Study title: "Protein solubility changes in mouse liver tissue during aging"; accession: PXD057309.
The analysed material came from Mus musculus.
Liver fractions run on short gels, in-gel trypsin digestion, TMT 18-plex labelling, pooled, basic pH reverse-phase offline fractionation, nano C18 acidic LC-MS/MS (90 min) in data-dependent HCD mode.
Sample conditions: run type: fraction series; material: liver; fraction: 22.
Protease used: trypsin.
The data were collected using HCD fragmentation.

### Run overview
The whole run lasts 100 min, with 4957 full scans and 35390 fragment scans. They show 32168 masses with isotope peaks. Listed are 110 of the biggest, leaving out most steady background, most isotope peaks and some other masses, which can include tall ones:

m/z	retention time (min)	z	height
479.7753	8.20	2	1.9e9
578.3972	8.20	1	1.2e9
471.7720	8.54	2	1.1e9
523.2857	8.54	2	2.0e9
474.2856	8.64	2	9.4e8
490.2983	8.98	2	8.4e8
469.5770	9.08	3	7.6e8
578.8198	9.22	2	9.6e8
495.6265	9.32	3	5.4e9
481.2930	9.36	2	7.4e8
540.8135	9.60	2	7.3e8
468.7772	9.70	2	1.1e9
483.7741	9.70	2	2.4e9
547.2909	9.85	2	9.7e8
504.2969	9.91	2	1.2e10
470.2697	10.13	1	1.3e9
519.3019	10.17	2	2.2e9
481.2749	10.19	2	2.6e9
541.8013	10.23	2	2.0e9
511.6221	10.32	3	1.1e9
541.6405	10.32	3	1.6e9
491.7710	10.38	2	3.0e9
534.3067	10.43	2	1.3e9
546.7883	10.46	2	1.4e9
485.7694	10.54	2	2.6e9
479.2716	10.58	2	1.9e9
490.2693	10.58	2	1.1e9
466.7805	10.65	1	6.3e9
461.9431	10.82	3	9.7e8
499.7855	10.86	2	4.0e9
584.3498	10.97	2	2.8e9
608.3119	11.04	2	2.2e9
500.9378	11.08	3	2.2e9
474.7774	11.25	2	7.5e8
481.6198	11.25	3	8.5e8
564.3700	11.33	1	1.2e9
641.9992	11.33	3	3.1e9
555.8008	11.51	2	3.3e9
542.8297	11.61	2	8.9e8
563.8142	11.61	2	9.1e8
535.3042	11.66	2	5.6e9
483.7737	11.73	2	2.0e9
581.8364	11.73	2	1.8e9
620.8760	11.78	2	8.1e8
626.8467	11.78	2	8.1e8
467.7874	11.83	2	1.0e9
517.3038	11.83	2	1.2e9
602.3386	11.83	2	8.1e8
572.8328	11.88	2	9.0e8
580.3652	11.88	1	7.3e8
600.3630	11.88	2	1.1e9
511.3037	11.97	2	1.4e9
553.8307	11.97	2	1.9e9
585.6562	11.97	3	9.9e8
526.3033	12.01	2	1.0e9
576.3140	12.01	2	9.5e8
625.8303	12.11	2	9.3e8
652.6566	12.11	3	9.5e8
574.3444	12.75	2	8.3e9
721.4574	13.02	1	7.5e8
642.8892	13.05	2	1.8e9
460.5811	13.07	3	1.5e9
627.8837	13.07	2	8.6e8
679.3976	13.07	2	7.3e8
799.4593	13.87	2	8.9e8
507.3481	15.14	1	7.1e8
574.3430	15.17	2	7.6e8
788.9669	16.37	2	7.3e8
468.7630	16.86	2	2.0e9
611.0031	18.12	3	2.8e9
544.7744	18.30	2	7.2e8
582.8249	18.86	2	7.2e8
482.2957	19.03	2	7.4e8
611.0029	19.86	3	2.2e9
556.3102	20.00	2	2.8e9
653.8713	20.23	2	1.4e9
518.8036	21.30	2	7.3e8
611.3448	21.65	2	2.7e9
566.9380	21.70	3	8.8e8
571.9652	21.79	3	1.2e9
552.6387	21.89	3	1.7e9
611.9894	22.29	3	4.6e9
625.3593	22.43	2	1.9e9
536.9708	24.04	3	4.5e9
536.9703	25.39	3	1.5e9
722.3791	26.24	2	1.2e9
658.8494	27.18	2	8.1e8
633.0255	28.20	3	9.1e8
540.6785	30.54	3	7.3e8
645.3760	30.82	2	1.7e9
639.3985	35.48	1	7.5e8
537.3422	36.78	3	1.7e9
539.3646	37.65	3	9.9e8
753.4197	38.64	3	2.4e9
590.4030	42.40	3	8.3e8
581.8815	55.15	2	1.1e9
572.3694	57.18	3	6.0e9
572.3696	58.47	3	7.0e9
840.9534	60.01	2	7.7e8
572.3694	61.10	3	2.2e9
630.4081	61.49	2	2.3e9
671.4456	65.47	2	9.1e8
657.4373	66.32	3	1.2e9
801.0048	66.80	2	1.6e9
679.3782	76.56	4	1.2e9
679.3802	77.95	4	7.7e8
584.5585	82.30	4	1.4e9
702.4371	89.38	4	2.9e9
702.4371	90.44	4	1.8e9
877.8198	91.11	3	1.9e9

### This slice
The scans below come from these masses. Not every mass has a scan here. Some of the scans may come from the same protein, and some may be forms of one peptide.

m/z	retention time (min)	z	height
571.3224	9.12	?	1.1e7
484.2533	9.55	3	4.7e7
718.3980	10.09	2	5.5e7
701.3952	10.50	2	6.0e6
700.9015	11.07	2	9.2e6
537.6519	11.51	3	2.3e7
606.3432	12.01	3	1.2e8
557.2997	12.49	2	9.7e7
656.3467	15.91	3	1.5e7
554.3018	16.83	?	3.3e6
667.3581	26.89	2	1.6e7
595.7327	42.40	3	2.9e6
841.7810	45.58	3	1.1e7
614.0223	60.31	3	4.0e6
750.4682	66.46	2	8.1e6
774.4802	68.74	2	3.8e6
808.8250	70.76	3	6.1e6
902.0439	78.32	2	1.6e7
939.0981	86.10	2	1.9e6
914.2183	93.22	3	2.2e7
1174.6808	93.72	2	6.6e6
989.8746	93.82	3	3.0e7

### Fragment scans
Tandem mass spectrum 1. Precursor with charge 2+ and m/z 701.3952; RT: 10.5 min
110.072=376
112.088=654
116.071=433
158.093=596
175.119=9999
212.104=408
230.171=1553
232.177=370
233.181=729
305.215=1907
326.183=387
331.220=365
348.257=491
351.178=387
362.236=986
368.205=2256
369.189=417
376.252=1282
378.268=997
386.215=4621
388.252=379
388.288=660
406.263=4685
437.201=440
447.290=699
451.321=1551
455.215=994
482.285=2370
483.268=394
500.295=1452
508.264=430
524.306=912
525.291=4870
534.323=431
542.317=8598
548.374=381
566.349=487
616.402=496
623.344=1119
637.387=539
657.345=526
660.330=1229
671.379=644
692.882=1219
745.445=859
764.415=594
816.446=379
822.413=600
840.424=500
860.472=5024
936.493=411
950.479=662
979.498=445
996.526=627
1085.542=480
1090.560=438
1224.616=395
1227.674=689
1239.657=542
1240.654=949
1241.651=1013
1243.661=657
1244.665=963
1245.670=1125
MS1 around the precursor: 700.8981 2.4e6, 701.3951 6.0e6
Peak annotations: 175.119 y1 +R | 331.220 y2 +R | 542.317 y4 +PN | 657.345 y5 +D | 996.526 y8 +PLE | 406.263 b1 +(tmtpro)-T | 616.402 b3 +PL | 745.445 b4 +E | 860.472 b5 +D | 1227.674 b8 +PNR | 158.093 y1-NH3 | 524.306 y4-H2O | 525.291 y4-NH3 | 979.498 y8-NH3 | 378.268 a1 | 692.882 p-NH3^2 | 212.104 PN internal | 368.205 PNR internal | 455.215 PLED internal | 112.088 Imm-R-NH3 | 305.215 tag ion
Possible sequences:
#1 (tmtpro)-TPLEDPNRR [0.99]

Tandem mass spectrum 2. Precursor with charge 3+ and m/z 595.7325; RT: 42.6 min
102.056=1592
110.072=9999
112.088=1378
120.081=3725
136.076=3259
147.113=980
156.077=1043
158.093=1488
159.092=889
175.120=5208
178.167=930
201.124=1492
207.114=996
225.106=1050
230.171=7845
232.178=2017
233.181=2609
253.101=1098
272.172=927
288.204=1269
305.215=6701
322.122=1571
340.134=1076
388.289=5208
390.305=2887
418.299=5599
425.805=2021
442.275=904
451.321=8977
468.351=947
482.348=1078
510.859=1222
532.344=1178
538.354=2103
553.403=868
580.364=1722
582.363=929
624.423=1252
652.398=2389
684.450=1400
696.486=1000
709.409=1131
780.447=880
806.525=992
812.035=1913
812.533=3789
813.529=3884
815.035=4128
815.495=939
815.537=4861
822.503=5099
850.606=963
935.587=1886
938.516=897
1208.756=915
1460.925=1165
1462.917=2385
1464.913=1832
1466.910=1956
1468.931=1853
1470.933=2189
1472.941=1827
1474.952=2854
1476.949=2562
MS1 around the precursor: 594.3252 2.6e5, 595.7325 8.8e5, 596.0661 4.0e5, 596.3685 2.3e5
Peak annotations: 451.321 y1 +K(tmtpro) | 538.354 y2 +S | 652.398 y3 +N | 822.503 y5 +GL | 935.587 y6 +I | 684.450 y7^2 +K(tmtpro) | 418.299 b1 +(tmtpro)-I | 850.606 b2 +K(tmtpro) | 425.805 b2^2 | 482.348 b3^2 +I | 510.859 b4^2 +G | 624.423 b6^2 +LN | 390.305 a1 | 305.215 tag ion
Possible sequences:
#1 (tmtpro)-IK(tmtpro)IGLNSK(tmtpro) [0.99]

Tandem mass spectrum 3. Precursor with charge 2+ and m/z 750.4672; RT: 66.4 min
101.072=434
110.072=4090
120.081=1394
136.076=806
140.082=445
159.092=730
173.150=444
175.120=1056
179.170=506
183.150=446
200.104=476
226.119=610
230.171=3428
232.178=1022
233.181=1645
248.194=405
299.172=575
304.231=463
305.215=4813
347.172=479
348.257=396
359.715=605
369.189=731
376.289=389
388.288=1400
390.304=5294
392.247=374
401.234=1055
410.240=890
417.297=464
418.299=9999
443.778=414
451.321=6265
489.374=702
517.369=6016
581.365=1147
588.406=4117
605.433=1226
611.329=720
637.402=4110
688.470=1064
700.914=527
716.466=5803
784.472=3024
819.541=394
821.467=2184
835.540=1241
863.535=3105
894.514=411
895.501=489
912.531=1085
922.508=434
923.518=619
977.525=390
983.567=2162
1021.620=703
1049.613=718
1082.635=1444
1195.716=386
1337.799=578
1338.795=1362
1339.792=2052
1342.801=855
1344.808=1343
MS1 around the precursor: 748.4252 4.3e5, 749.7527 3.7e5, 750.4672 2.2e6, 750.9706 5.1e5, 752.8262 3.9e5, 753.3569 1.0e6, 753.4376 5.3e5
Peak annotations: 451.321 y1 +K(tmtpro) | 637.402 y2 +W | 784.472 y3 +F | 912.531 y4 +Q | 983.567 y5 +A | 1082.635 y6 +V | 418.299 b1 +(tmtpro)-L | 517.369 b2 +V | 588.406 b3 +A | 716.466 b4 +Q | 863.535 b5 +F | 1049.613 b6 +W | 894.514 y4-H2O | 895.501 y4-NH3 | 390.304 a1 | 489.374 a2 | 688.470 a4 | 835.540 a5 | 1021.620 a6 | 200.104 AQ internal | 299.172 VAQ internal | 347.172 AQF internal | 101.072 Imm-Q | 120.081 Imm-F | 159.092 Imm-W | 305.215 tag ion
Possible sequences:
#1 (tmtpro)-LVAQFWK(tmtpro) [0.99]

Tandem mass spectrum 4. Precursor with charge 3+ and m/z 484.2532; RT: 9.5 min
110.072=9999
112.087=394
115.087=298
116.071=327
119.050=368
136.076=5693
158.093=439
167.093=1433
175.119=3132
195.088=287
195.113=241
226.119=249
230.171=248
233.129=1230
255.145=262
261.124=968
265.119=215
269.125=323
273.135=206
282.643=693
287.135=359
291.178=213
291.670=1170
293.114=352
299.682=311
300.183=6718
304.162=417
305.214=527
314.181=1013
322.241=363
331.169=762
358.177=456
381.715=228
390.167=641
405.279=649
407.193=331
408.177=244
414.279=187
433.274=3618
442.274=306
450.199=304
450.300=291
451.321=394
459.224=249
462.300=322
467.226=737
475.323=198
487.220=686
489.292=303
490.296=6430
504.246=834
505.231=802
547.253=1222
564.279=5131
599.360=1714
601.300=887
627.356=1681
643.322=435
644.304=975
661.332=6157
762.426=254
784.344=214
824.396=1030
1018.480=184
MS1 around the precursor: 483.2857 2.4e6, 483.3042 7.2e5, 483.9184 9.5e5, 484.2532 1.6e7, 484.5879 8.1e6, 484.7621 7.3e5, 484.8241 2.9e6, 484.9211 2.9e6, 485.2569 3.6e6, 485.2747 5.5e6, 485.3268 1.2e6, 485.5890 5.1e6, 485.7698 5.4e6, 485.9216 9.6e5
Peak annotations: 175.119 y1 +R | 304.162 y2 +E | 467.226 y3 +Y | 564.279 y4 +P | 282.643 y4^2 | 661.332 y5 +P | 331.169 y5^2 | 824.396 y6 +Y | 1018.480 y8 +GH | 433.274 b1 +(tmtpro)-Q | 490.296 b2 +G | 627.356 b3 +H | 314.181 b3^2 | 158.093 y1-NH3 | 287.135 y2-NH3 | 450.199 y3-NH3 | 547.253 y4-NH3 | 643.322 y5-H2O | 644.304 y5-NH3 | 405.279 a1 | 462.300 a2 | 599.360 a3 | 167.093 GH-CO internal | 195.088 GH internal | 195.113 PP internal | 233.129 YP-CO internal | 261.124 YP internal | 265.119 YE-CO internal | 293.114 YE internal | 358.177 YPP internal | 390.167 PYE internal | 487.220 PPYE internal | 110.072 Imm-H | 112.087 Imm-R-NH3 | 136.076 Imm-Y | 305.214 tag ion
Possible sequences:
#1 (tmtpro)-QGHYPPYER [0.99]

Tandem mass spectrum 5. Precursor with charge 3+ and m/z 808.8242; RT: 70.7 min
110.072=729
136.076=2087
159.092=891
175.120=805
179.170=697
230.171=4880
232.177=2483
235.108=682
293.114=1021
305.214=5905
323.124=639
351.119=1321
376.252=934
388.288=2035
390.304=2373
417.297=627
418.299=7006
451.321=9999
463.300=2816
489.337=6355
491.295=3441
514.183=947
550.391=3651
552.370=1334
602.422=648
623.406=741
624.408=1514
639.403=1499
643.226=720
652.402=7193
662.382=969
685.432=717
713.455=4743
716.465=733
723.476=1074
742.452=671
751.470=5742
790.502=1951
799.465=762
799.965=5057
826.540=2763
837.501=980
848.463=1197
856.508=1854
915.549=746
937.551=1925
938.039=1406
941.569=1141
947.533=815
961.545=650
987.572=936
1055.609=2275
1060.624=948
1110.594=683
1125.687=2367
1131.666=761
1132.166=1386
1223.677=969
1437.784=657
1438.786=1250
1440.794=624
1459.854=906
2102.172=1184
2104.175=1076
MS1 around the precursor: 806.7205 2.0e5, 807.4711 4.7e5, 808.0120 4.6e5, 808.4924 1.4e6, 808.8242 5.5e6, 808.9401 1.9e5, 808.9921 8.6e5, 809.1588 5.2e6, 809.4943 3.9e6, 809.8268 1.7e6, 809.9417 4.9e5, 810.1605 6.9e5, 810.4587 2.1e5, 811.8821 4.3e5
Peak annotations: 451.321 y1 +K(tmtpro) | 550.391 y2 +V | 713.455 y3 +Y | 826.540 y4 +I | 941.569 y5 +D | 1055.609 y6 +N | 837.501 y8^2 +WK(tmtpro) | 418.299 b1 +(tmtpro)-L | 489.337 b2 +A | 652.402 b3 +Y | 751.470 b4 +V | 937.551 b5 +W | 685.432 b6^2 +K(tmtpro) | 742.452 b7^2 +N | 799.965 b8^2 +D | 856.508 b9^2 +I | 938.039 b10^2 +Y | 987.572 b11^2 +V | 390.304 a1 | 624.408 a3 | 723.476 a4 | 235.108 AY internal | 662.382 K(tmtpro)ND internal | 848.463 WK(tmtpro)ND internal | 136.076 Imm-Y | 159.092 Imm-W | 305.214 tag ion
Possible sequences:
#1 (tmtpro)-LAYVWK(tmtpro)NDIYVK(tmtpro) [0.99]

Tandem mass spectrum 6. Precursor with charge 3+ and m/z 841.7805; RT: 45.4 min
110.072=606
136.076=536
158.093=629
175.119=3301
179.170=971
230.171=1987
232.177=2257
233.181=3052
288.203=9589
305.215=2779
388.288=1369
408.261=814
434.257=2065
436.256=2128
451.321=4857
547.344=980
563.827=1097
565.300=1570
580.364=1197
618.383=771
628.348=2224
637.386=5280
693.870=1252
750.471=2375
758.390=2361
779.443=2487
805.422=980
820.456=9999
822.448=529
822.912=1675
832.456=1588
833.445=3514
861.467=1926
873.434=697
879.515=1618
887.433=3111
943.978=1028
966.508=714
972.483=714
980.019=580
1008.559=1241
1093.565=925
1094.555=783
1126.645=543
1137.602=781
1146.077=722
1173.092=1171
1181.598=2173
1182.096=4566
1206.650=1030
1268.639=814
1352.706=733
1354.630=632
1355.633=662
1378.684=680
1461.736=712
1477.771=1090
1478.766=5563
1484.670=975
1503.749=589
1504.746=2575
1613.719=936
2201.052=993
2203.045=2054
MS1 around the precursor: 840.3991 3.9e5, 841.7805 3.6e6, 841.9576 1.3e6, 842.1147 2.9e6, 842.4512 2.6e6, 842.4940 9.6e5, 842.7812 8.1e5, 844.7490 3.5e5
Peak annotations: 451.321 y1 +K(tmtpro) | 580.364 y2 +E | 637.386 y3 +G | 750.471 y4 +L | 879.515 y5 +E | 1008.559 y6 +E | 1137.602 y7 +E | 1268.639 y8 +M | 980.019 y11^2 +K(tmtpro)EE | 436.256 b1 +(tmtpro)-M | 565.300 b2 +E | 1126.645 b4 +K(tmtpro)E | 563.827 b4^2 | 628.348 b5^2 +E | 693.870 b6^2 +M | 758.390 b7^2 +E | 822.912 b8^2 +E | 887.433 b9^2 +E | 943.978 b10^2 +L | 972.483 b11^2 +G | 408.261 a1 | 305.215 tag ion
Possible sequences:
#1 (tmtpro)-MEK(tmtpro)EEMEEELGEK(tmtpro) [0.99]

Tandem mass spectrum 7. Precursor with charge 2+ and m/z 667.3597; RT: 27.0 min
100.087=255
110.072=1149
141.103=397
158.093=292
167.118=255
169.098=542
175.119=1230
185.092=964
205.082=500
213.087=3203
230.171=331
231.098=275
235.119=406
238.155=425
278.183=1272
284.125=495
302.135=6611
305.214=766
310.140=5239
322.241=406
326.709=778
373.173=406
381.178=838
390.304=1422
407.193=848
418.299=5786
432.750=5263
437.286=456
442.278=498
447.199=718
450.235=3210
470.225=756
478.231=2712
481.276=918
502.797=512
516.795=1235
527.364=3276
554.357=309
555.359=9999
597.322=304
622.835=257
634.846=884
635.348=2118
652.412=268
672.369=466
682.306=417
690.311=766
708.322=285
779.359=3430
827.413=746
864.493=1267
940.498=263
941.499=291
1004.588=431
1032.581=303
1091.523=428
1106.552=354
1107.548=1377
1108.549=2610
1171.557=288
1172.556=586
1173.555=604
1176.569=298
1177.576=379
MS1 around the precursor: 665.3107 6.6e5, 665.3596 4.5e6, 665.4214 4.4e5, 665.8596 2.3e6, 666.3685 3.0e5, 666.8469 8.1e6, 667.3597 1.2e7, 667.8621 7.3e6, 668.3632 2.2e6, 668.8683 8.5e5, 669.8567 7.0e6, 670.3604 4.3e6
Peak annotations: 205.082 y2 +DA | 302.135 y3 +P | 373.173 y4 +A | 470.225 y5 +P | 682.306 y7 +PD | 779.359 y8 +P | 418.299 b1 +(tmtpro)-L | 555.359 b2 +H | 652.412 b3 +P | 864.493 b5 +PD | 432.750 b5^2 | 481.276 b6^2 +P | 1032.581 b7 +A | 516.795 b7^2 | 622.835 b9^2 +PD | 284.125 y3-H2O | 390.304 a1 | 527.364 a2 | 1004.588 a7 | 141.103 PA-CO internal | 169.098 PA internal | 185.092 PD-CO internal | 213.087 PD internal | 235.119 HP internal | 310.140 PPD internal | 381.178 PDPA internal | 407.193 PPDP internal | 447.199 HPPD internal | 478.231 PPDPA internal | 110.072 Imm-H | 305.214 tag ion
Possible sequences:
#1 (tmtpro)-LHPPDPAPDA [0.99]

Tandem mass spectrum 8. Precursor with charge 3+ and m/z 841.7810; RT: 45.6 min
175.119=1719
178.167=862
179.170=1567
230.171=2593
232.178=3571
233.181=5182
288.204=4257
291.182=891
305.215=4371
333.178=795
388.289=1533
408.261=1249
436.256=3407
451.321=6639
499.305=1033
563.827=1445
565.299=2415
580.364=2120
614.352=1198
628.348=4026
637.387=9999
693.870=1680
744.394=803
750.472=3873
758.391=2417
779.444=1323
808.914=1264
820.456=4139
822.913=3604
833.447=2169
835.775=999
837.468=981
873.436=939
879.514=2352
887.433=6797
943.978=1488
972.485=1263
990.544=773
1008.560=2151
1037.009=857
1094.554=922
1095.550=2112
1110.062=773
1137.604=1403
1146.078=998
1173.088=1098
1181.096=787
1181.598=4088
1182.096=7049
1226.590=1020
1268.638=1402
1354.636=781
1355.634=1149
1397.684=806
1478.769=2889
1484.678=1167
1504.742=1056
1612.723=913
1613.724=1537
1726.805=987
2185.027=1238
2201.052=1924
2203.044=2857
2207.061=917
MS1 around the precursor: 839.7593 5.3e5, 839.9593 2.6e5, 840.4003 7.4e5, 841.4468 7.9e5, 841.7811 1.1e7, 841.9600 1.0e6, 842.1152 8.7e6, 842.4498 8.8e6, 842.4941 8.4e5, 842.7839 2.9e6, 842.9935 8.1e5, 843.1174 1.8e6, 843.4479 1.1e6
The same precursor as scan 6 and at about the same time. The peaks in common include that scan's y1, y2, y3, y4, y5, y6, y7 and y8.
Peak annotations: 451.321 y1 +K(tmtpro) | 580.364 y2 +E | 637.387 y3 +G | 750.472 y4 +L | 879.514 y5 +E | 1008.560 y6 +E | 1137.604 y7 +E | 1268.638 y8 +M | 1397.684 y9 +E | 436.256 b1 +(tmtpro)-M | 565.299 b2 +E | 499.305 b3^2 +K(tmtpro) | 563.827 b4^2 +E | 628.348 b5^2 +E | 693.870 b6^2 +M | 758.391 b7^2 +E | 822.913 b8^2 +E | 887.433 b9^2 +E | 943.978 b10^2 +L | 972.485 b11^2 +G | 1037.009 b12^2 +E | 990.544 y6-H2O | 408.261 a1 | 835.775 p-H2O^3 | 305.215 tag ion
Possible sequences:
#1 (tmtpro)-MEK(tmtpro)EEMEEELGEK(tmtpro) [0.99]

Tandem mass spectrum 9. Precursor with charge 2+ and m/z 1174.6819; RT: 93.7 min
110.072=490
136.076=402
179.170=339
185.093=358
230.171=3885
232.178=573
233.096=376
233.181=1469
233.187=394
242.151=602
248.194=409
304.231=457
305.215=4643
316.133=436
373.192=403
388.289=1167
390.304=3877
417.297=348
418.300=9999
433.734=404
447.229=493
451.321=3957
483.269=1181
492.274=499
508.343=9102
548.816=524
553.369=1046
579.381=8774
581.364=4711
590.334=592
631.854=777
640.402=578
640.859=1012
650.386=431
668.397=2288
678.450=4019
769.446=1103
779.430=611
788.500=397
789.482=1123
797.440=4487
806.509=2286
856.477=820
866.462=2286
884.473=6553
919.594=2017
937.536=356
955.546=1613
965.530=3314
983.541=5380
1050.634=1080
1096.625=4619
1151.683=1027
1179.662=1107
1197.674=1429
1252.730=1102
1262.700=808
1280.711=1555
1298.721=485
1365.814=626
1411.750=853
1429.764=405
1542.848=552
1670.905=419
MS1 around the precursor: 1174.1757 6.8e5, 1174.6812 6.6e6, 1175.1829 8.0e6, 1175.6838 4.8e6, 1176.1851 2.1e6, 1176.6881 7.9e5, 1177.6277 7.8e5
Peak annotations: 451.321 y1 +K(tmtpro) | 508.343 y2 +G | 579.381 y3 +A | 678.450 y4 +V | 806.509 y5 +Q | 919.594 y6 +L | 1050.634 y7 +M | 1151.683 y8 +T | 1252.730 y9 +T | 1365.814 y10 +L | 418.300 b1 +(tmtpro)-L | 581.364 b2 +Y | 668.397 b3 +S | 797.440 b4 +E | 884.473 b5 +S | 983.541 b6 +V | 1096.625 b7 +L | 1197.674 b8 +T | 1298.721 b9 +T | 1429.764 b10 +M | 1542.848 b11 +L | 1670.905 b12 +Q | 789.482 y5-NH3 | 650.386 b3-H2O | 779.430 b4-H2O | 866.462 b5-H2O | 965.530 b6-H2O | 1179.662 b8-H2O | 1280.711 b9-H2O | 1411.750 b10-H2O | 390.304 a1 | 553.369 a2 | 640.402 a3 | 769.446 a4 | 856.477 a5 | 955.546 a6 | 233.096 TM internal | 242.151 LQ internal | 373.192 MLQ internal | 447.229 LTTM internal | 136.076 Imm-Y | 305.215 tag ion
Possible sequences:
#1 (tmtpro)-LYSESVLTTMLQVAGK(tmtpro) [0.99]

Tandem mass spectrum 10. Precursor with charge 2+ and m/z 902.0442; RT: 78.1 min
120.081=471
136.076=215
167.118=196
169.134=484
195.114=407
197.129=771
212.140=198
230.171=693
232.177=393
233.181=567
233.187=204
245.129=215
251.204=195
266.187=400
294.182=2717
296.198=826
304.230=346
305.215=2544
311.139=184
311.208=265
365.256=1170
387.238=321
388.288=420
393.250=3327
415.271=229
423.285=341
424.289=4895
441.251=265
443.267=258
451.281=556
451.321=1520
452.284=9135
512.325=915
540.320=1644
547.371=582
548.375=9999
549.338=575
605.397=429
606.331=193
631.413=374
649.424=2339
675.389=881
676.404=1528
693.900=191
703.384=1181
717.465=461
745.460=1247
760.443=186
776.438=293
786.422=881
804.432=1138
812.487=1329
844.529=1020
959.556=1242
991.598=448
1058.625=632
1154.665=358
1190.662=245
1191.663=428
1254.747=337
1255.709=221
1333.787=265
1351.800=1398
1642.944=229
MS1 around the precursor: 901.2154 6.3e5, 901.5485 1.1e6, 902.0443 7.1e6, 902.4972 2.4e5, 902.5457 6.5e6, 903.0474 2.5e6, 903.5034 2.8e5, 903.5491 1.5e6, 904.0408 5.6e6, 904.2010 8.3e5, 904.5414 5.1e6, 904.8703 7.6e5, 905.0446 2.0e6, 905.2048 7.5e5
Peak annotations: 451.321 y1 +K(tmtpro) | 548.375 y2 +P | 649.424 y3 +T | 812.487 y4 +Y | 959.556 y5 +F | 1058.625 y6 +V | 1254.747 y8 +PV | 1351.800 y9 +P | 676.404 y9^2 | 452.284 b1 +(tmtpro)-F | 549.338 b2 +P | 745.460 b4 +PV | 844.529 b5 +V | 991.598 b6 +F | 1154.665 b7 +Y | 1255.709 b8 +T | 631.413 y3-H2O | 1333.787 y9-H2O | 424.289 a1 | 717.465 a4 | 167.118 PP-CO internal | 169.134 PV-CO internal | 195.114 PP internal | 197.129 PV internal | 294.182 PPV internal | 296.198 PVV internal | 311.139 FY internal | 393.250 PPVV internal | 443.267 PVVF internal | 540.320 PPVVF internal | 606.331 PVVFY internal | 703.384 PPVVFY internal | 120.081 Imm-F | 136.076 Imm-Y | 305.215 tag ion
Possible sequences:
#1 (tmtpro)-FPPVVFYTPK(tmtpro) [0.99]

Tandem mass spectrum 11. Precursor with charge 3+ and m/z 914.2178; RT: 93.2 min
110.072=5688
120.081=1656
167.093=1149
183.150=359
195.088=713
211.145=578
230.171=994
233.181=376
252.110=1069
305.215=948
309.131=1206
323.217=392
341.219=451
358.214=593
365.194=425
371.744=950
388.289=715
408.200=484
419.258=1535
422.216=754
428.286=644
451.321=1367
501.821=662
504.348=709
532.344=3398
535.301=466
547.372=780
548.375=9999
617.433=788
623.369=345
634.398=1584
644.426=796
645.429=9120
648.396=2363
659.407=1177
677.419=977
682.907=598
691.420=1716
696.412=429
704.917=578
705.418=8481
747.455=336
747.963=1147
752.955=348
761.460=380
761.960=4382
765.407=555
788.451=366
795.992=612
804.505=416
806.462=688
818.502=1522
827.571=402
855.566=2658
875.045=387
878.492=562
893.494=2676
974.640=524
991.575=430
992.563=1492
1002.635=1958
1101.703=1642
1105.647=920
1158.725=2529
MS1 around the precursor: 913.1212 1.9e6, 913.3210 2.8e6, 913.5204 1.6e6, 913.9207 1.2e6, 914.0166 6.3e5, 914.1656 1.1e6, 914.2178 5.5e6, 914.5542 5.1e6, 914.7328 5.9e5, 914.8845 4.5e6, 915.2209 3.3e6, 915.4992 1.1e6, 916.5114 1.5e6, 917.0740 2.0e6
Peak annotations: 451.321 y1 +K(tmtpro) | 548.375 y2 +P | 677.419 y3 +E | 806.462 y4 +E | 893.494 y5 +S | 992.563 y6 +V | 1105.647 y7 +L | 419.258 b1 +(tmtpro)-N | 532.344 b2 +L | 645.429 b3 +L | 855.566 b5 +PL | 1002.635 b6 +F | 1101.703 b7 +V | 1158.725 b8 +G | 648.396 b9^2 +H | 705.418 b10^2 +N | 761.960 b11^2 +L | 818.502 b12^2 +L | 875.045 b13^2 +L | 659.407 y3-H2O | 788.451 y4-H2O | 991.575 y15-NH3^2 | 696.412 b10-H2O^2 | 752.955 b11-H2O^2 | 504.348 a2 | 617.433 a3 | 827.571 a5 | 974.640 a6 | 167.093 GH-CO internal | 183.150 LP-CO internal | 195.088 GH internal | 211.145 LP internal | 252.110 HN internal | 309.131 GHN internal | 341.219 NLL internal | 358.214 PLF internal | 365.194 HNL internal | 408.200 VGHN internal | 422.216 GHNL internal | 110.072 Imm-H | 120.081 Imm-F | 305.215 tag ion
Possible sequences:
#1 (tmtpro)-NLLPLFVGHNLLLVSEEPK(tmtpro) [0.99]

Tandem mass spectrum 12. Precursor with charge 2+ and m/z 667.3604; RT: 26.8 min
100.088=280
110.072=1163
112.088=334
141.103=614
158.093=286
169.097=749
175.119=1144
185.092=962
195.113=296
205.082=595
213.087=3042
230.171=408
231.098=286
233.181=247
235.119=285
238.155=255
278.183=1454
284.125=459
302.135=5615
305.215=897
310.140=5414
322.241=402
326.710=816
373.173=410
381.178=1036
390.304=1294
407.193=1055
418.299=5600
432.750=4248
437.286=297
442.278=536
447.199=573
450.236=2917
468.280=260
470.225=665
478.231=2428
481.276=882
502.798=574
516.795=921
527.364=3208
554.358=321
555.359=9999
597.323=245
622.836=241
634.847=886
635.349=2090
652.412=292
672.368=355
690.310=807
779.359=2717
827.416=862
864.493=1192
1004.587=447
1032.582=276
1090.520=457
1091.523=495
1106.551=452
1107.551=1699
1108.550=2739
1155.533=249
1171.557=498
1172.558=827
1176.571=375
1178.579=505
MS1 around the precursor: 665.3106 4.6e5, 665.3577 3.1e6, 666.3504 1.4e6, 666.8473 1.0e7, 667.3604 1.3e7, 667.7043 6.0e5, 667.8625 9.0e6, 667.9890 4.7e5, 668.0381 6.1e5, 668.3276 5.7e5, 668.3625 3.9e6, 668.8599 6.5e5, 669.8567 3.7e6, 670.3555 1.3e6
The same precursor as scan 7 and at about the same time. Recurring here: that scan's b7, b7^2, b9^2, y2, y3, y4, y5 and y8.
Peak annotations: 205.082 y2 +DA | 302.135 y3 +P | 373.173 y4 +A | 470.225 y5 +P | 779.359 y8 +PPD | 418.299 b1 +(tmtpro)-L | 555.359 b2 +H | 652.412 b3 +P | 864.493 b5 +PD | 432.750 b5^2 | 481.276 b6^2 +P | 1032.582 b7 +A | 516.795 b7^2 | 622.836 b9^2 +PD | 284.125 y3-H2O | 390.304 a1 | 527.364 a2 | 1004.587 a7 | 141.103 PA-CO internal | 169.097 PA internal | 185.092 PD-CO internal | 195.113 PP internal | 213.087 PD internal | 235.119 HP internal | 310.140 PPD internal | 381.178 PDPA internal | 407.193 PPDP internal | 447.199 HPPD internal | 478.231 PPDPA internal | 110.072 Imm-H | 305.215 tag ion
Possible sequences:
#1 (tmtpro)-LHPPDPAPDA [0.99]

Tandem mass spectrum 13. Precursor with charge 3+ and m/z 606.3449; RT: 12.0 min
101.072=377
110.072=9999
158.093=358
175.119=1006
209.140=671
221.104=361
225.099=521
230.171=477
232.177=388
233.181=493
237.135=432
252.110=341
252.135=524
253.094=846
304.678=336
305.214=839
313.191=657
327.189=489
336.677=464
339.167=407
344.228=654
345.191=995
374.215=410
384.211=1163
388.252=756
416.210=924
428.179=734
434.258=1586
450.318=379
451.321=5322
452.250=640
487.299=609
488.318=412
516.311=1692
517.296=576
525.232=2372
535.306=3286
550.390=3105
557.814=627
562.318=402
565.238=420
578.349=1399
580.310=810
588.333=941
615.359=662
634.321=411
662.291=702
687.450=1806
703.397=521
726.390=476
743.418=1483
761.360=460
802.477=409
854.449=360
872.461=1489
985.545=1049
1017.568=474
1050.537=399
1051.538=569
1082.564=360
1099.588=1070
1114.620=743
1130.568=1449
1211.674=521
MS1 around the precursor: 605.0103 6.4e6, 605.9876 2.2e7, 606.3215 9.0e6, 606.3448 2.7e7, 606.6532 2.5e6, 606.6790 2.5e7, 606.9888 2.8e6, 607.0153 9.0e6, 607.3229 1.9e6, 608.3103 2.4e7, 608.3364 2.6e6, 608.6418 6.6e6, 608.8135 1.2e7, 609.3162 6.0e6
Peak annotations: 451.321 y1 +K(tmtpro) | 550.390 y2 +V | 687.450 y3 +H | 344.228 y3^2 | 802.477 y4 +D | 1017.568 y7 +GSA | 1114.620 y8 +P | 557.814 y8^2 | 1211.674 y9 +P | 434.258 b1 +(tmtpro)-E | 535.306 b2 +T | 703.397 b4 +AP | 1130.568 b9 | 634.321 b10^2 +H | 517.296 b2-H2O | 588.333 b3-H2O | 578.349 a3 | 209.140 HV-CO internal | 225.099 DH-CO internal | 237.135 HV internal | 252.135 PPG internal | 253.094 DH internal | 339.167 PPGS internal | 428.179 PGSAD internal | 525.232 PPGSAD internal | 565.238 PGSADH internal | 110.072 Imm-H | 305.214 tag ion
Possible sequences:
#1 (tmtpro)-ETAPPGSADHVK(tmtpro) [0.99]

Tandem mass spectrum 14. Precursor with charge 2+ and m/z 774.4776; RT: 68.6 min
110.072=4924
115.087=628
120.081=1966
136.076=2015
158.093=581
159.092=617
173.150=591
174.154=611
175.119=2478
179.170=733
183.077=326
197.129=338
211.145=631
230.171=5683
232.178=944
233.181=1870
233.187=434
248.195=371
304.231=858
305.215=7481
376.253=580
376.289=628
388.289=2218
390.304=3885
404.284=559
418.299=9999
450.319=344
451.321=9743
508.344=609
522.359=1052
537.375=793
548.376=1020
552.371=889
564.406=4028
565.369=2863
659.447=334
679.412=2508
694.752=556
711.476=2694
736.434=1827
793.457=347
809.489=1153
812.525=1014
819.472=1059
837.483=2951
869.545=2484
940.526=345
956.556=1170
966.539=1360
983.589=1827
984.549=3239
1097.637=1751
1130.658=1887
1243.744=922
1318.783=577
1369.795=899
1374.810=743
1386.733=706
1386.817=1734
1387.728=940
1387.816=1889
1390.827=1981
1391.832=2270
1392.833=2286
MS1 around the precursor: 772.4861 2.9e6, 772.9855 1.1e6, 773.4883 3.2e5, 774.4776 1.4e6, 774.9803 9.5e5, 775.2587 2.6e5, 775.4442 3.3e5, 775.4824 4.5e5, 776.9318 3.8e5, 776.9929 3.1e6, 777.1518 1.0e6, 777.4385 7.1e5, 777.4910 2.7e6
Peak annotations: 451.321 y1 +K(tmtpro) | 564.406 y2 +L | 711.476 y3 +F | 812.525 y4 +T | 869.545 y5 +G | 983.589 y6 +N | 1130.658 y7 +F | 418.299 b1 +(tmtpro)-L | 565.369 b2 +F | 679.412 b3 +N | 736.434 b4 +G | 837.483 b5 +T | 984.549 b6 +F | 1097.637 b7 +L | 819.472 b5-H2O | 966.539 b6-H2O | 390.304 a1 | 537.375 a2 | 809.489 a5 | 956.556 a6 | 120.081 Imm-F | 305.215 tag ion
Possible sequences:
#1 (tmtpro)-LFNGTFLK(tmtpro) [0.99]

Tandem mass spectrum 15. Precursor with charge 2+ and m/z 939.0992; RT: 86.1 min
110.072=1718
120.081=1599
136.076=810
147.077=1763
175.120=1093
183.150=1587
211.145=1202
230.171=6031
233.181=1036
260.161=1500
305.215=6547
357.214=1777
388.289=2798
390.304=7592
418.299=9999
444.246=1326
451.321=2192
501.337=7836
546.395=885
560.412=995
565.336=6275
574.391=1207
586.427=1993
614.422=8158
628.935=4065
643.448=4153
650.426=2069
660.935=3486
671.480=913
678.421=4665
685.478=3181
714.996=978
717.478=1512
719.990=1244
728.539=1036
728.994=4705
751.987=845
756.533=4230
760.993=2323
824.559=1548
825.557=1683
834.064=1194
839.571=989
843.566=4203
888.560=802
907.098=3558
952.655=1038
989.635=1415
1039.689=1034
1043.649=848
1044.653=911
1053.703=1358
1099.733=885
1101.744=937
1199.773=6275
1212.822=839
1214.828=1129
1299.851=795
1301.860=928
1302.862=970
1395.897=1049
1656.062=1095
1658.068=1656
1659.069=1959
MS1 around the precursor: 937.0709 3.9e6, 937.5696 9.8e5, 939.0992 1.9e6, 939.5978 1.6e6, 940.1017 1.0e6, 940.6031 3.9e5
Peak annotations: 147.077 y1 +Q | 260.161 y2 +L | 357.214 y3 +P | 444.246 y4 +S | 989.635 y6 +K(tmtpro)I | 1199.773 y8 +PL | 418.299 b1 +(tmtpro)-I | 565.336 b2 +M(ox) | 678.421 b3 +I | 888.560 b5 +PL | 660.935 b6^2 +K(tmtpro) | 717.478 b7^2 +I | 760.993 b8^2 +S | 1395.897 y10-CH4SO | 501.337 b2-CH4SO | 614.422 b3-CH4SO | 824.559 b5-CH4SO | 1302.862 b6-H2O | 751.987 b8-H2O^2 | 390.304 a1 | 650.426 a3 | 907.098 p-CH4SO^2 | 643.448 PLK(tmtpro) internal | 756.533 IPLK(tmtpro) internal | 843.566 PLK(tmtpro)IS internal | 305.215 tag ion
Possible sequences:
#1 (tmtpro)-IM(ox)IPLK(tmtpro)ISPLQ [0.99]

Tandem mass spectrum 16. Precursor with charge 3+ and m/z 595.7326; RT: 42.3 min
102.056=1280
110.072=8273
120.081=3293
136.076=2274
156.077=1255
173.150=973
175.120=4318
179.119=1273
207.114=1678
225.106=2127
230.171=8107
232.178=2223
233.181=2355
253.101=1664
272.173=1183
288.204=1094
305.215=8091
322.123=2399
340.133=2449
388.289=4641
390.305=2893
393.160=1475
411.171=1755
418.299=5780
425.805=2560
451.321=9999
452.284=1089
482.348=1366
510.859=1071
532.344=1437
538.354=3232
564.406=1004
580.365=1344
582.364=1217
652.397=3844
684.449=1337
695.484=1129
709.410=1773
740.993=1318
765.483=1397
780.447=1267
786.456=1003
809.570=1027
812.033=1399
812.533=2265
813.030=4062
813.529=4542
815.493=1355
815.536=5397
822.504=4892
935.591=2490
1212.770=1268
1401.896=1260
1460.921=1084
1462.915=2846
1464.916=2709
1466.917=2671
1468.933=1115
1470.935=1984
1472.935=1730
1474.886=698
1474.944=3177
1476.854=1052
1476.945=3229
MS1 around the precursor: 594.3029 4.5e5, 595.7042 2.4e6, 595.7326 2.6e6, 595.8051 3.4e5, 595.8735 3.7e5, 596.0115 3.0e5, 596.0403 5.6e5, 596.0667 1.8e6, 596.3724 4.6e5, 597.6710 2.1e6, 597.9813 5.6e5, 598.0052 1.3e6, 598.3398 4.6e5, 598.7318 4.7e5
The same precursor as scan 2 and at about the same time. Recurring here: that scan's b3^2, b4^2, y1, y2, y3, y5, y6 and y7^2.
Peak annotations: 451.321 y1 +K(tmtpro) | 538.354 y2 +S | 652.397 y3 +N | 765.483 y4 +L | 822.504 y5 +G | 935.591 y6 +I | 684.449 y7^2 +K(tmtpro) | 418.299 b1 +(tmtpro)-I | 425.805 b2^2 +K(tmtpro) | 482.348 b3^2 +I | 510.859 b4^2 +G | 390.305 a1 | 305.215 tag ion
Possible sequences:
#1 (tmtpro)-IK(tmtpro)IGLNSK(tmtpro) [0.99]

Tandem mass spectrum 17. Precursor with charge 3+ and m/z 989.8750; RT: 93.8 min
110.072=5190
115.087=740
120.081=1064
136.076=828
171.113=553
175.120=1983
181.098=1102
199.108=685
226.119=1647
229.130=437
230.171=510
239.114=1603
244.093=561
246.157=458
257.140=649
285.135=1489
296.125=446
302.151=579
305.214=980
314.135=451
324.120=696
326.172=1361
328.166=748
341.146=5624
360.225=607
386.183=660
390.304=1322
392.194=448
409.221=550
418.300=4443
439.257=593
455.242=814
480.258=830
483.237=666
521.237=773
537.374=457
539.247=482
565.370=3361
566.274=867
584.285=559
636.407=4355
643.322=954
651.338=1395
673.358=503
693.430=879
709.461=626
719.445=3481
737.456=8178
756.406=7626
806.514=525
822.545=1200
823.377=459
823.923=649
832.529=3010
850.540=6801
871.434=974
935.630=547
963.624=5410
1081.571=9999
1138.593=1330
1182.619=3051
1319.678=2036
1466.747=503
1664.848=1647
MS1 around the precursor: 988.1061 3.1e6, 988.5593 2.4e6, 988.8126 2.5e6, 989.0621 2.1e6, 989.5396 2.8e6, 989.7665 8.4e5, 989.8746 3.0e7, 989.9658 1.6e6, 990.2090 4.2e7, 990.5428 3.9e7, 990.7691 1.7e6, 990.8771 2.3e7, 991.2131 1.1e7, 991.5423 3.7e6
Peak annotations: 175.120 y1 +R | 246.157 y2 +A | 409.221 y3 +Y | 480.258 y4 +A | 643.322 y5 +Y | 756.406 y6 +L | 871.434 y7 +D | 1081.571 y9 +PL | 1182.619 y10 +T | 1319.678 y11 +H | 1466.747 y12 +F | 1664.848 y14 +PT | 418.300 b1 +(tmtpro)-L | 565.370 b2 +F | 636.407 b3 +A | 737.456 b4 +T | 850.540 b5 +L | 963.624 b6 +L | 229.130 y2-NH3 | 392.194 y3-NH3 | 651.338 y11-H2O^2 | 823.923 y14-H2O^2 | 719.445 b4-H2O | 832.529 b5-H2O | 390.304 a1 | 537.374 a2 | 709.461 a4 | 822.545 a5 | 935.630 a6 | 171.113 PT-CO internal | 181.098 PT-H2O internal | 199.108 PT internal | 226.119 PQ internal | 239.114 HT internal | 244.093 QD internal | 257.140 FH-CO internal | 285.135 FH internal | 296.125 DPT-H2O internal | 314.135 DPT internal | 326.172 PLD internal | 341.146 PQD internal | 386.183 TFH internal | 439.257 PLDL internal | 483.237 PTFH internal | 539.247 PQDPT internal | 584.285 PTFHT internal | 673.358 PLDLYA internal | 110.072 Imm-H | 120.081 Imm-F | 136.076 Imm-Y | 305.214 tag ion
Possible sequences:
#1 (tmtpro)-LFATLLPQDPTFHTPLDLYAYAR [0.99]

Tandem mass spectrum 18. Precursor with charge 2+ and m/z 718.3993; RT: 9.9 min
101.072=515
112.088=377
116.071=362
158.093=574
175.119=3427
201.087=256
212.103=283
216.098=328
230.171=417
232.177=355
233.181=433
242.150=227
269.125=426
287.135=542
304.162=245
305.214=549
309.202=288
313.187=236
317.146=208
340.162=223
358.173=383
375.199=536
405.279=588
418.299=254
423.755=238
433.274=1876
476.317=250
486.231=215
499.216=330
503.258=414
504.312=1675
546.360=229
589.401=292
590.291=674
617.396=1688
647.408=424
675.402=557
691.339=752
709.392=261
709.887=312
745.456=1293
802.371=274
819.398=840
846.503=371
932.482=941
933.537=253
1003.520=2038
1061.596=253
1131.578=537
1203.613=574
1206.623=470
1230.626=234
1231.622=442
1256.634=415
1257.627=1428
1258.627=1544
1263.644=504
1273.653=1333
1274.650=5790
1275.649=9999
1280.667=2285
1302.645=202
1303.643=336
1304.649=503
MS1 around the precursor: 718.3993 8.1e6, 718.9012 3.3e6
Peak annotations: 175.119 y1 +R | 304.162 y2 +E | 375.199 y3 +A | 503.258 y4 +Q | 590.291 y5 +S | 691.339 y6 +T | 819.398 y7 +Q | 932.482 y8 +L | 1003.520 y9 +A | 433.274 b1 +(tmtpro)-Q | 504.312 b2 +A | 617.396 b3 +L | 745.456 b4 +Q | 846.503 b5 +T | 933.537 b6 +S | 1061.596 b7 +Q | 158.093 y1-NH3 | 287.135 y2-NH3 | 358.173 y3-NH3 | 486.231 y4-NH3 | 802.371 y7-NH3 | 405.279 a1 | 476.317 a2 | 589.401 a3 | 709.392 p-H2O^2 | 709.887 p-NH3^2 | 313.187 ALQ internal | 317.146 QTS internal | 101.072 Imm-Q | 112.088 Imm-R-NH3 | 305.214 tag ion
Possible sequences:
#1 (tmtpro)-QALQTSQAER [0.99]

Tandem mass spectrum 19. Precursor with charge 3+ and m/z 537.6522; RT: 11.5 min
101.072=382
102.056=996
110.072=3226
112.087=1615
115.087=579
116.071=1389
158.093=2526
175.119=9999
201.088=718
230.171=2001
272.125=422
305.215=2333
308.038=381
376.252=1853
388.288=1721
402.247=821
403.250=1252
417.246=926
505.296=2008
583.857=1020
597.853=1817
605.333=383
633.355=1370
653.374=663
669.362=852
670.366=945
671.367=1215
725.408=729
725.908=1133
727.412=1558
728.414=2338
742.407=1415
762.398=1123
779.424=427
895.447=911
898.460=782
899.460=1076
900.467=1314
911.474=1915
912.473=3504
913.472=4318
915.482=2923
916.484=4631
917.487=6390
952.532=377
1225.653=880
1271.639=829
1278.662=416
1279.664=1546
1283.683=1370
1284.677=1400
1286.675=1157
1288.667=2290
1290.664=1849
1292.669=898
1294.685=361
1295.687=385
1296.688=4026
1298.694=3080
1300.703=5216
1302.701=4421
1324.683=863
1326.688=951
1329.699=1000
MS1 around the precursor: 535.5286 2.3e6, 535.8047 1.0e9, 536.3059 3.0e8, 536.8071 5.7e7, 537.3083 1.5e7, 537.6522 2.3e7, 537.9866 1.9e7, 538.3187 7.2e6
Peak annotations: 175.119 y1 +R | 417.246 y3 +LE | 376.252 b1 +(tmtpro)-A | 505.296 b2 +E | 633.355 b3 +Q | 762.398 b4 +E | 597.853 b5^2 +K(tmtpro) | 158.093 y1-NH3 | 101.072 Imm-Q | 102.056 Imm-E | 112.087 Imm-R-NH3 | 305.215 tag ion
Possible sequences:
#1 (tmtpro)-AEQEK(tmtpro)LER [0.99]

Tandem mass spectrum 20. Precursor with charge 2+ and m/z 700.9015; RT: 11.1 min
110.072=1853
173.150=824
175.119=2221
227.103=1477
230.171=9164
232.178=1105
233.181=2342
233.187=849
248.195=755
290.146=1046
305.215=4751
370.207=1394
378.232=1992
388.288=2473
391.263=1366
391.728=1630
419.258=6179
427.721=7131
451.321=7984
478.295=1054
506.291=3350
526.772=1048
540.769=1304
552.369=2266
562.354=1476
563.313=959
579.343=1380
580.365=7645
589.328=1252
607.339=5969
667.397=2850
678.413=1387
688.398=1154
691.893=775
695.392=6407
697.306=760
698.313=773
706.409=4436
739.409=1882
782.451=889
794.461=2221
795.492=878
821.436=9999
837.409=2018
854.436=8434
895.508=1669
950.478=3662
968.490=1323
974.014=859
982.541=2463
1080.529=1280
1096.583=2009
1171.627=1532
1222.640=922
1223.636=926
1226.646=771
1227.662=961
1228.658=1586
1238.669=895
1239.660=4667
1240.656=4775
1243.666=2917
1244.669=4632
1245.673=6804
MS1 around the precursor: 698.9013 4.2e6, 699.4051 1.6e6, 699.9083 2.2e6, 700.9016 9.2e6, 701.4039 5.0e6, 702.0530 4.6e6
Peak annotations: 451.321 y1 +K(tmtpro) | 580.365 y2 +E | 695.392 y3 +D | 794.461 y4 +V | 895.508 y5 +T | 982.541 y6 +S | 419.258 b1 +(tmtpro)-N | 506.291 b2 +S | 607.339 b3 +T | 706.409 b4 +V | 821.436 b5 +D | 950.478 b6 +E | 562.354 y2-H2O | 589.328 b3-H2O | 688.398 b4-H2O | 391.263 a1 | 478.295 a2 | 579.343 a3 | 678.413 a4 | 691.893 p-H2O^2 | 305.215 tag ion
Possible sequences:
#1 (tmtpro)-NSTVDEK(tmtpro) [0.99]

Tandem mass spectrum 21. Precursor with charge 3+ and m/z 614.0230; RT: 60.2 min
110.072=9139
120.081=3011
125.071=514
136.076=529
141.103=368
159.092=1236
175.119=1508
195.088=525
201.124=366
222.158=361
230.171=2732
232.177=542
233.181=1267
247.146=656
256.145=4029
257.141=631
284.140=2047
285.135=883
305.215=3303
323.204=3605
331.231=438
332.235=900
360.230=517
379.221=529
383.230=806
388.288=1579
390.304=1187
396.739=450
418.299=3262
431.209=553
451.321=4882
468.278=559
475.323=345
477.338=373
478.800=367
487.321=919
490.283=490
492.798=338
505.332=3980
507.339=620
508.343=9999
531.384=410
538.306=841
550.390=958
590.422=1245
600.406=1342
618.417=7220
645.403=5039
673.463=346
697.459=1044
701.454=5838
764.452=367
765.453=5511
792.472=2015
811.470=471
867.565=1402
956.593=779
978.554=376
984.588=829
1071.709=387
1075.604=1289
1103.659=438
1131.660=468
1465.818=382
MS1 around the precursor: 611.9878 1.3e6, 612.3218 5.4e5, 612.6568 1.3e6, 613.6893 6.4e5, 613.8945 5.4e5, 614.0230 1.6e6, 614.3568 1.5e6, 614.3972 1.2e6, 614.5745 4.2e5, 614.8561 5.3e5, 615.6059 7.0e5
Peak annotations: 451.321 y1 +K(tmtpro) | 508.343 y2 +G | 645.403 y3 +H | 323.204 y3^2 | 792.472 y4 +F | 396.739 y4^2 | 978.554 y5 +W | 1075.604 y6 +P | 538.306 y6^2 | 418.299 b1 +(tmtpro)-L | 505.332 b2 +S | 618.417 b3 +L | 765.453 b4 +M(ox) | 487.321 b2-H2O | 600.406 b3-H2O | 701.454 b4-CH4SO | 984.588 b6-CH4SO | 1131.660 b7-CH4SO | 390.304 a1 | 477.338 a2 | 590.422 a3 | 195.088 HG internal | 201.124 SL internal | 256.145 PW-CO internal | 257.141 FH-CO internal | 284.140 PW internal | 285.135 FH internal | 431.209 PWF internal | 110.072 Imm-H | 120.081 Imm-F | 159.092 Imm-W | 305.215 tag ion
Possible sequences:
#1 (tmtpro)-LSLM(ox)PWFHGK(tmtpro) [0.99]

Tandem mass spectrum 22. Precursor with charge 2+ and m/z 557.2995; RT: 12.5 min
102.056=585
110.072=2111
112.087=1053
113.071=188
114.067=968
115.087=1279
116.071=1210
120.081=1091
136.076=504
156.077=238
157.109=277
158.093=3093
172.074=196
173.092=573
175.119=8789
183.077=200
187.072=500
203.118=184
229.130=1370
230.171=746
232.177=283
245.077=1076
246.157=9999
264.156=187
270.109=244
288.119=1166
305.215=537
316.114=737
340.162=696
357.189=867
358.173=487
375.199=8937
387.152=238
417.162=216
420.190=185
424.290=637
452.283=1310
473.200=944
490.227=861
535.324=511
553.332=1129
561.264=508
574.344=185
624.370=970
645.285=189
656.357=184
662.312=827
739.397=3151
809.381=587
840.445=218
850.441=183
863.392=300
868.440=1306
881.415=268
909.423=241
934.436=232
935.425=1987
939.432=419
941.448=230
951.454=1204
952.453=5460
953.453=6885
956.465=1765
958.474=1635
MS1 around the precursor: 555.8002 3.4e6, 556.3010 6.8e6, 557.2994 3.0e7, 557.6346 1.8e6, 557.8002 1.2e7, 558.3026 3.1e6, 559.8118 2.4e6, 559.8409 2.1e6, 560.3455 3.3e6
Peak annotations: 175.119 y1 +R | 246.157 y2 +A | 375.199 y3 +E | 490.227 y4 +D | 561.264 y5 +A | 662.312 y6 +T | 452.283 b1 +(tmtpro)-F | 553.332 b2 +T | 624.370 b3 +A | 739.397 b4 +D | 868.440 b5 +E | 157.109 y1-H2O | 158.093 y1-NH3 | 229.130 y2-NH3 | 357.189 y3-H2O | 358.173 y3-NH3 | 473.200 y4-NH3 | 645.285 y6-NH3 | 535.324 b2-H2O | 424.290 a1 | 840.445 a5 | 173.092 TA internal | 187.072 AD internal | 245.077 DE internal | 270.109 TAD-H2O internal | 288.119 TAD internal | 316.114 ADE internal | 387.152 ADEA internal | 417.162 TADE internal | 102.056 Imm-E | 112.087 Imm-R-NH3 | 120.081 Imm-F | 305.215 tag ion
Possible sequences:
#1 (tmtpro)-FTADEAR [0.99]

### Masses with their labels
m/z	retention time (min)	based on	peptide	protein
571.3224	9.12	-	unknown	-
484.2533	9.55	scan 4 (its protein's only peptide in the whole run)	(tmtpro)-QGHYPPYER	Tjp3 (rests on one peptide)
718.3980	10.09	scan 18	(tmtpro)-QALQTSQAER	Cgn
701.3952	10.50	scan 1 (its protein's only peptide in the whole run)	(tmtpro)-TPLEDPNRR	Phkb (rests on one peptide)
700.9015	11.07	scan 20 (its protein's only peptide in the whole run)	(tmtpro)-NSTVDEK(tmtpro)	Nup153 (rests on one peptide)
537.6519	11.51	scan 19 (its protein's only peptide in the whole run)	(tmtpro)-AEQEK(tmtpro)LER	Diaph2 (rests on one peptide)
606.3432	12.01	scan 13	(tmtpro)-ETAPPGSADHVK(tmtpro)	Cgn
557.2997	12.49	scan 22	(tmtpro)-FTADEAR	Prpf8
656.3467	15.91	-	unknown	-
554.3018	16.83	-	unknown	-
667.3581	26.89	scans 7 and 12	(tmtpro)-LHPPDPAPDA	Mrpl10
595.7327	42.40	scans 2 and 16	(tmtpro)-IK(tmtpro)IGLNSK(tmtpro)	Prpf8
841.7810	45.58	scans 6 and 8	(tmtpro)-MEK(tmtpro)EEMEEELGEK(tmtpro)	Cgn
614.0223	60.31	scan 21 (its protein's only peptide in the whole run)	(tmtpro)-LSLM(ox)PWFHGK(tmtpro)	Csk (or a close relative) (rests on one peptide)
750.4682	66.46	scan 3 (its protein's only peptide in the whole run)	(tmtpro)-LVAQFWK(tmtpro)	Polr1a (rests on one peptide)
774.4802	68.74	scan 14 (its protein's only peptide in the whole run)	(tmtpro)-LFNGTFLK(tmtpro)	Ccz1 (rests on one peptide)
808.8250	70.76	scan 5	(tmtpro)-LAYVWK(tmtpro)NDIYVK(tmtpro)	Dpp4
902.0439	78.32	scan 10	(tmtpro)-FPPVVFYTPK(tmtpro)	Prpf8
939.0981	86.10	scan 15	(tmtpro)-IM(ox)IPLK(tmtpro)ISPLQ	Nipsnap1
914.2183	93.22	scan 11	(tmtpro)-NLLPLFVGHNLLLVSEEPK(tmtpro)	Mrpl10
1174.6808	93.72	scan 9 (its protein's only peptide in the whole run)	(tmtpro)-LYSESVLTTMLQVAGK(tmtpro)	Gckr (rests on one peptide)
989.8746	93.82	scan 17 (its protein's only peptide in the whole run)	(tmtpro)-LFATLLPQDPTFHTPLDLYAYAR	Lgals3bp (rests on one peptide)

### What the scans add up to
- Scans 2, 10, 16 and 22: 3 peptides of Pre-mRNA-processing-splicing factor 8 (Prpf8, Q99PV0). These scans cover residues 1101-1107, 1299-1306 and 1311-1320 of its 2335 residues.
- Scans 6, 8, 13 and 18: 3 peptides of Cingulin (Cgn, P59242). These scans cover residues 292-303, 582-594 and 908-917 of its 1191 residues.
- Scans 7, 11 and 12: 2 peptides of Large ribosomal subunit protein uL10m (Mrpl10, Q3TBW2). These scans cover residues 142-160 and 253-262 of its 262 residues.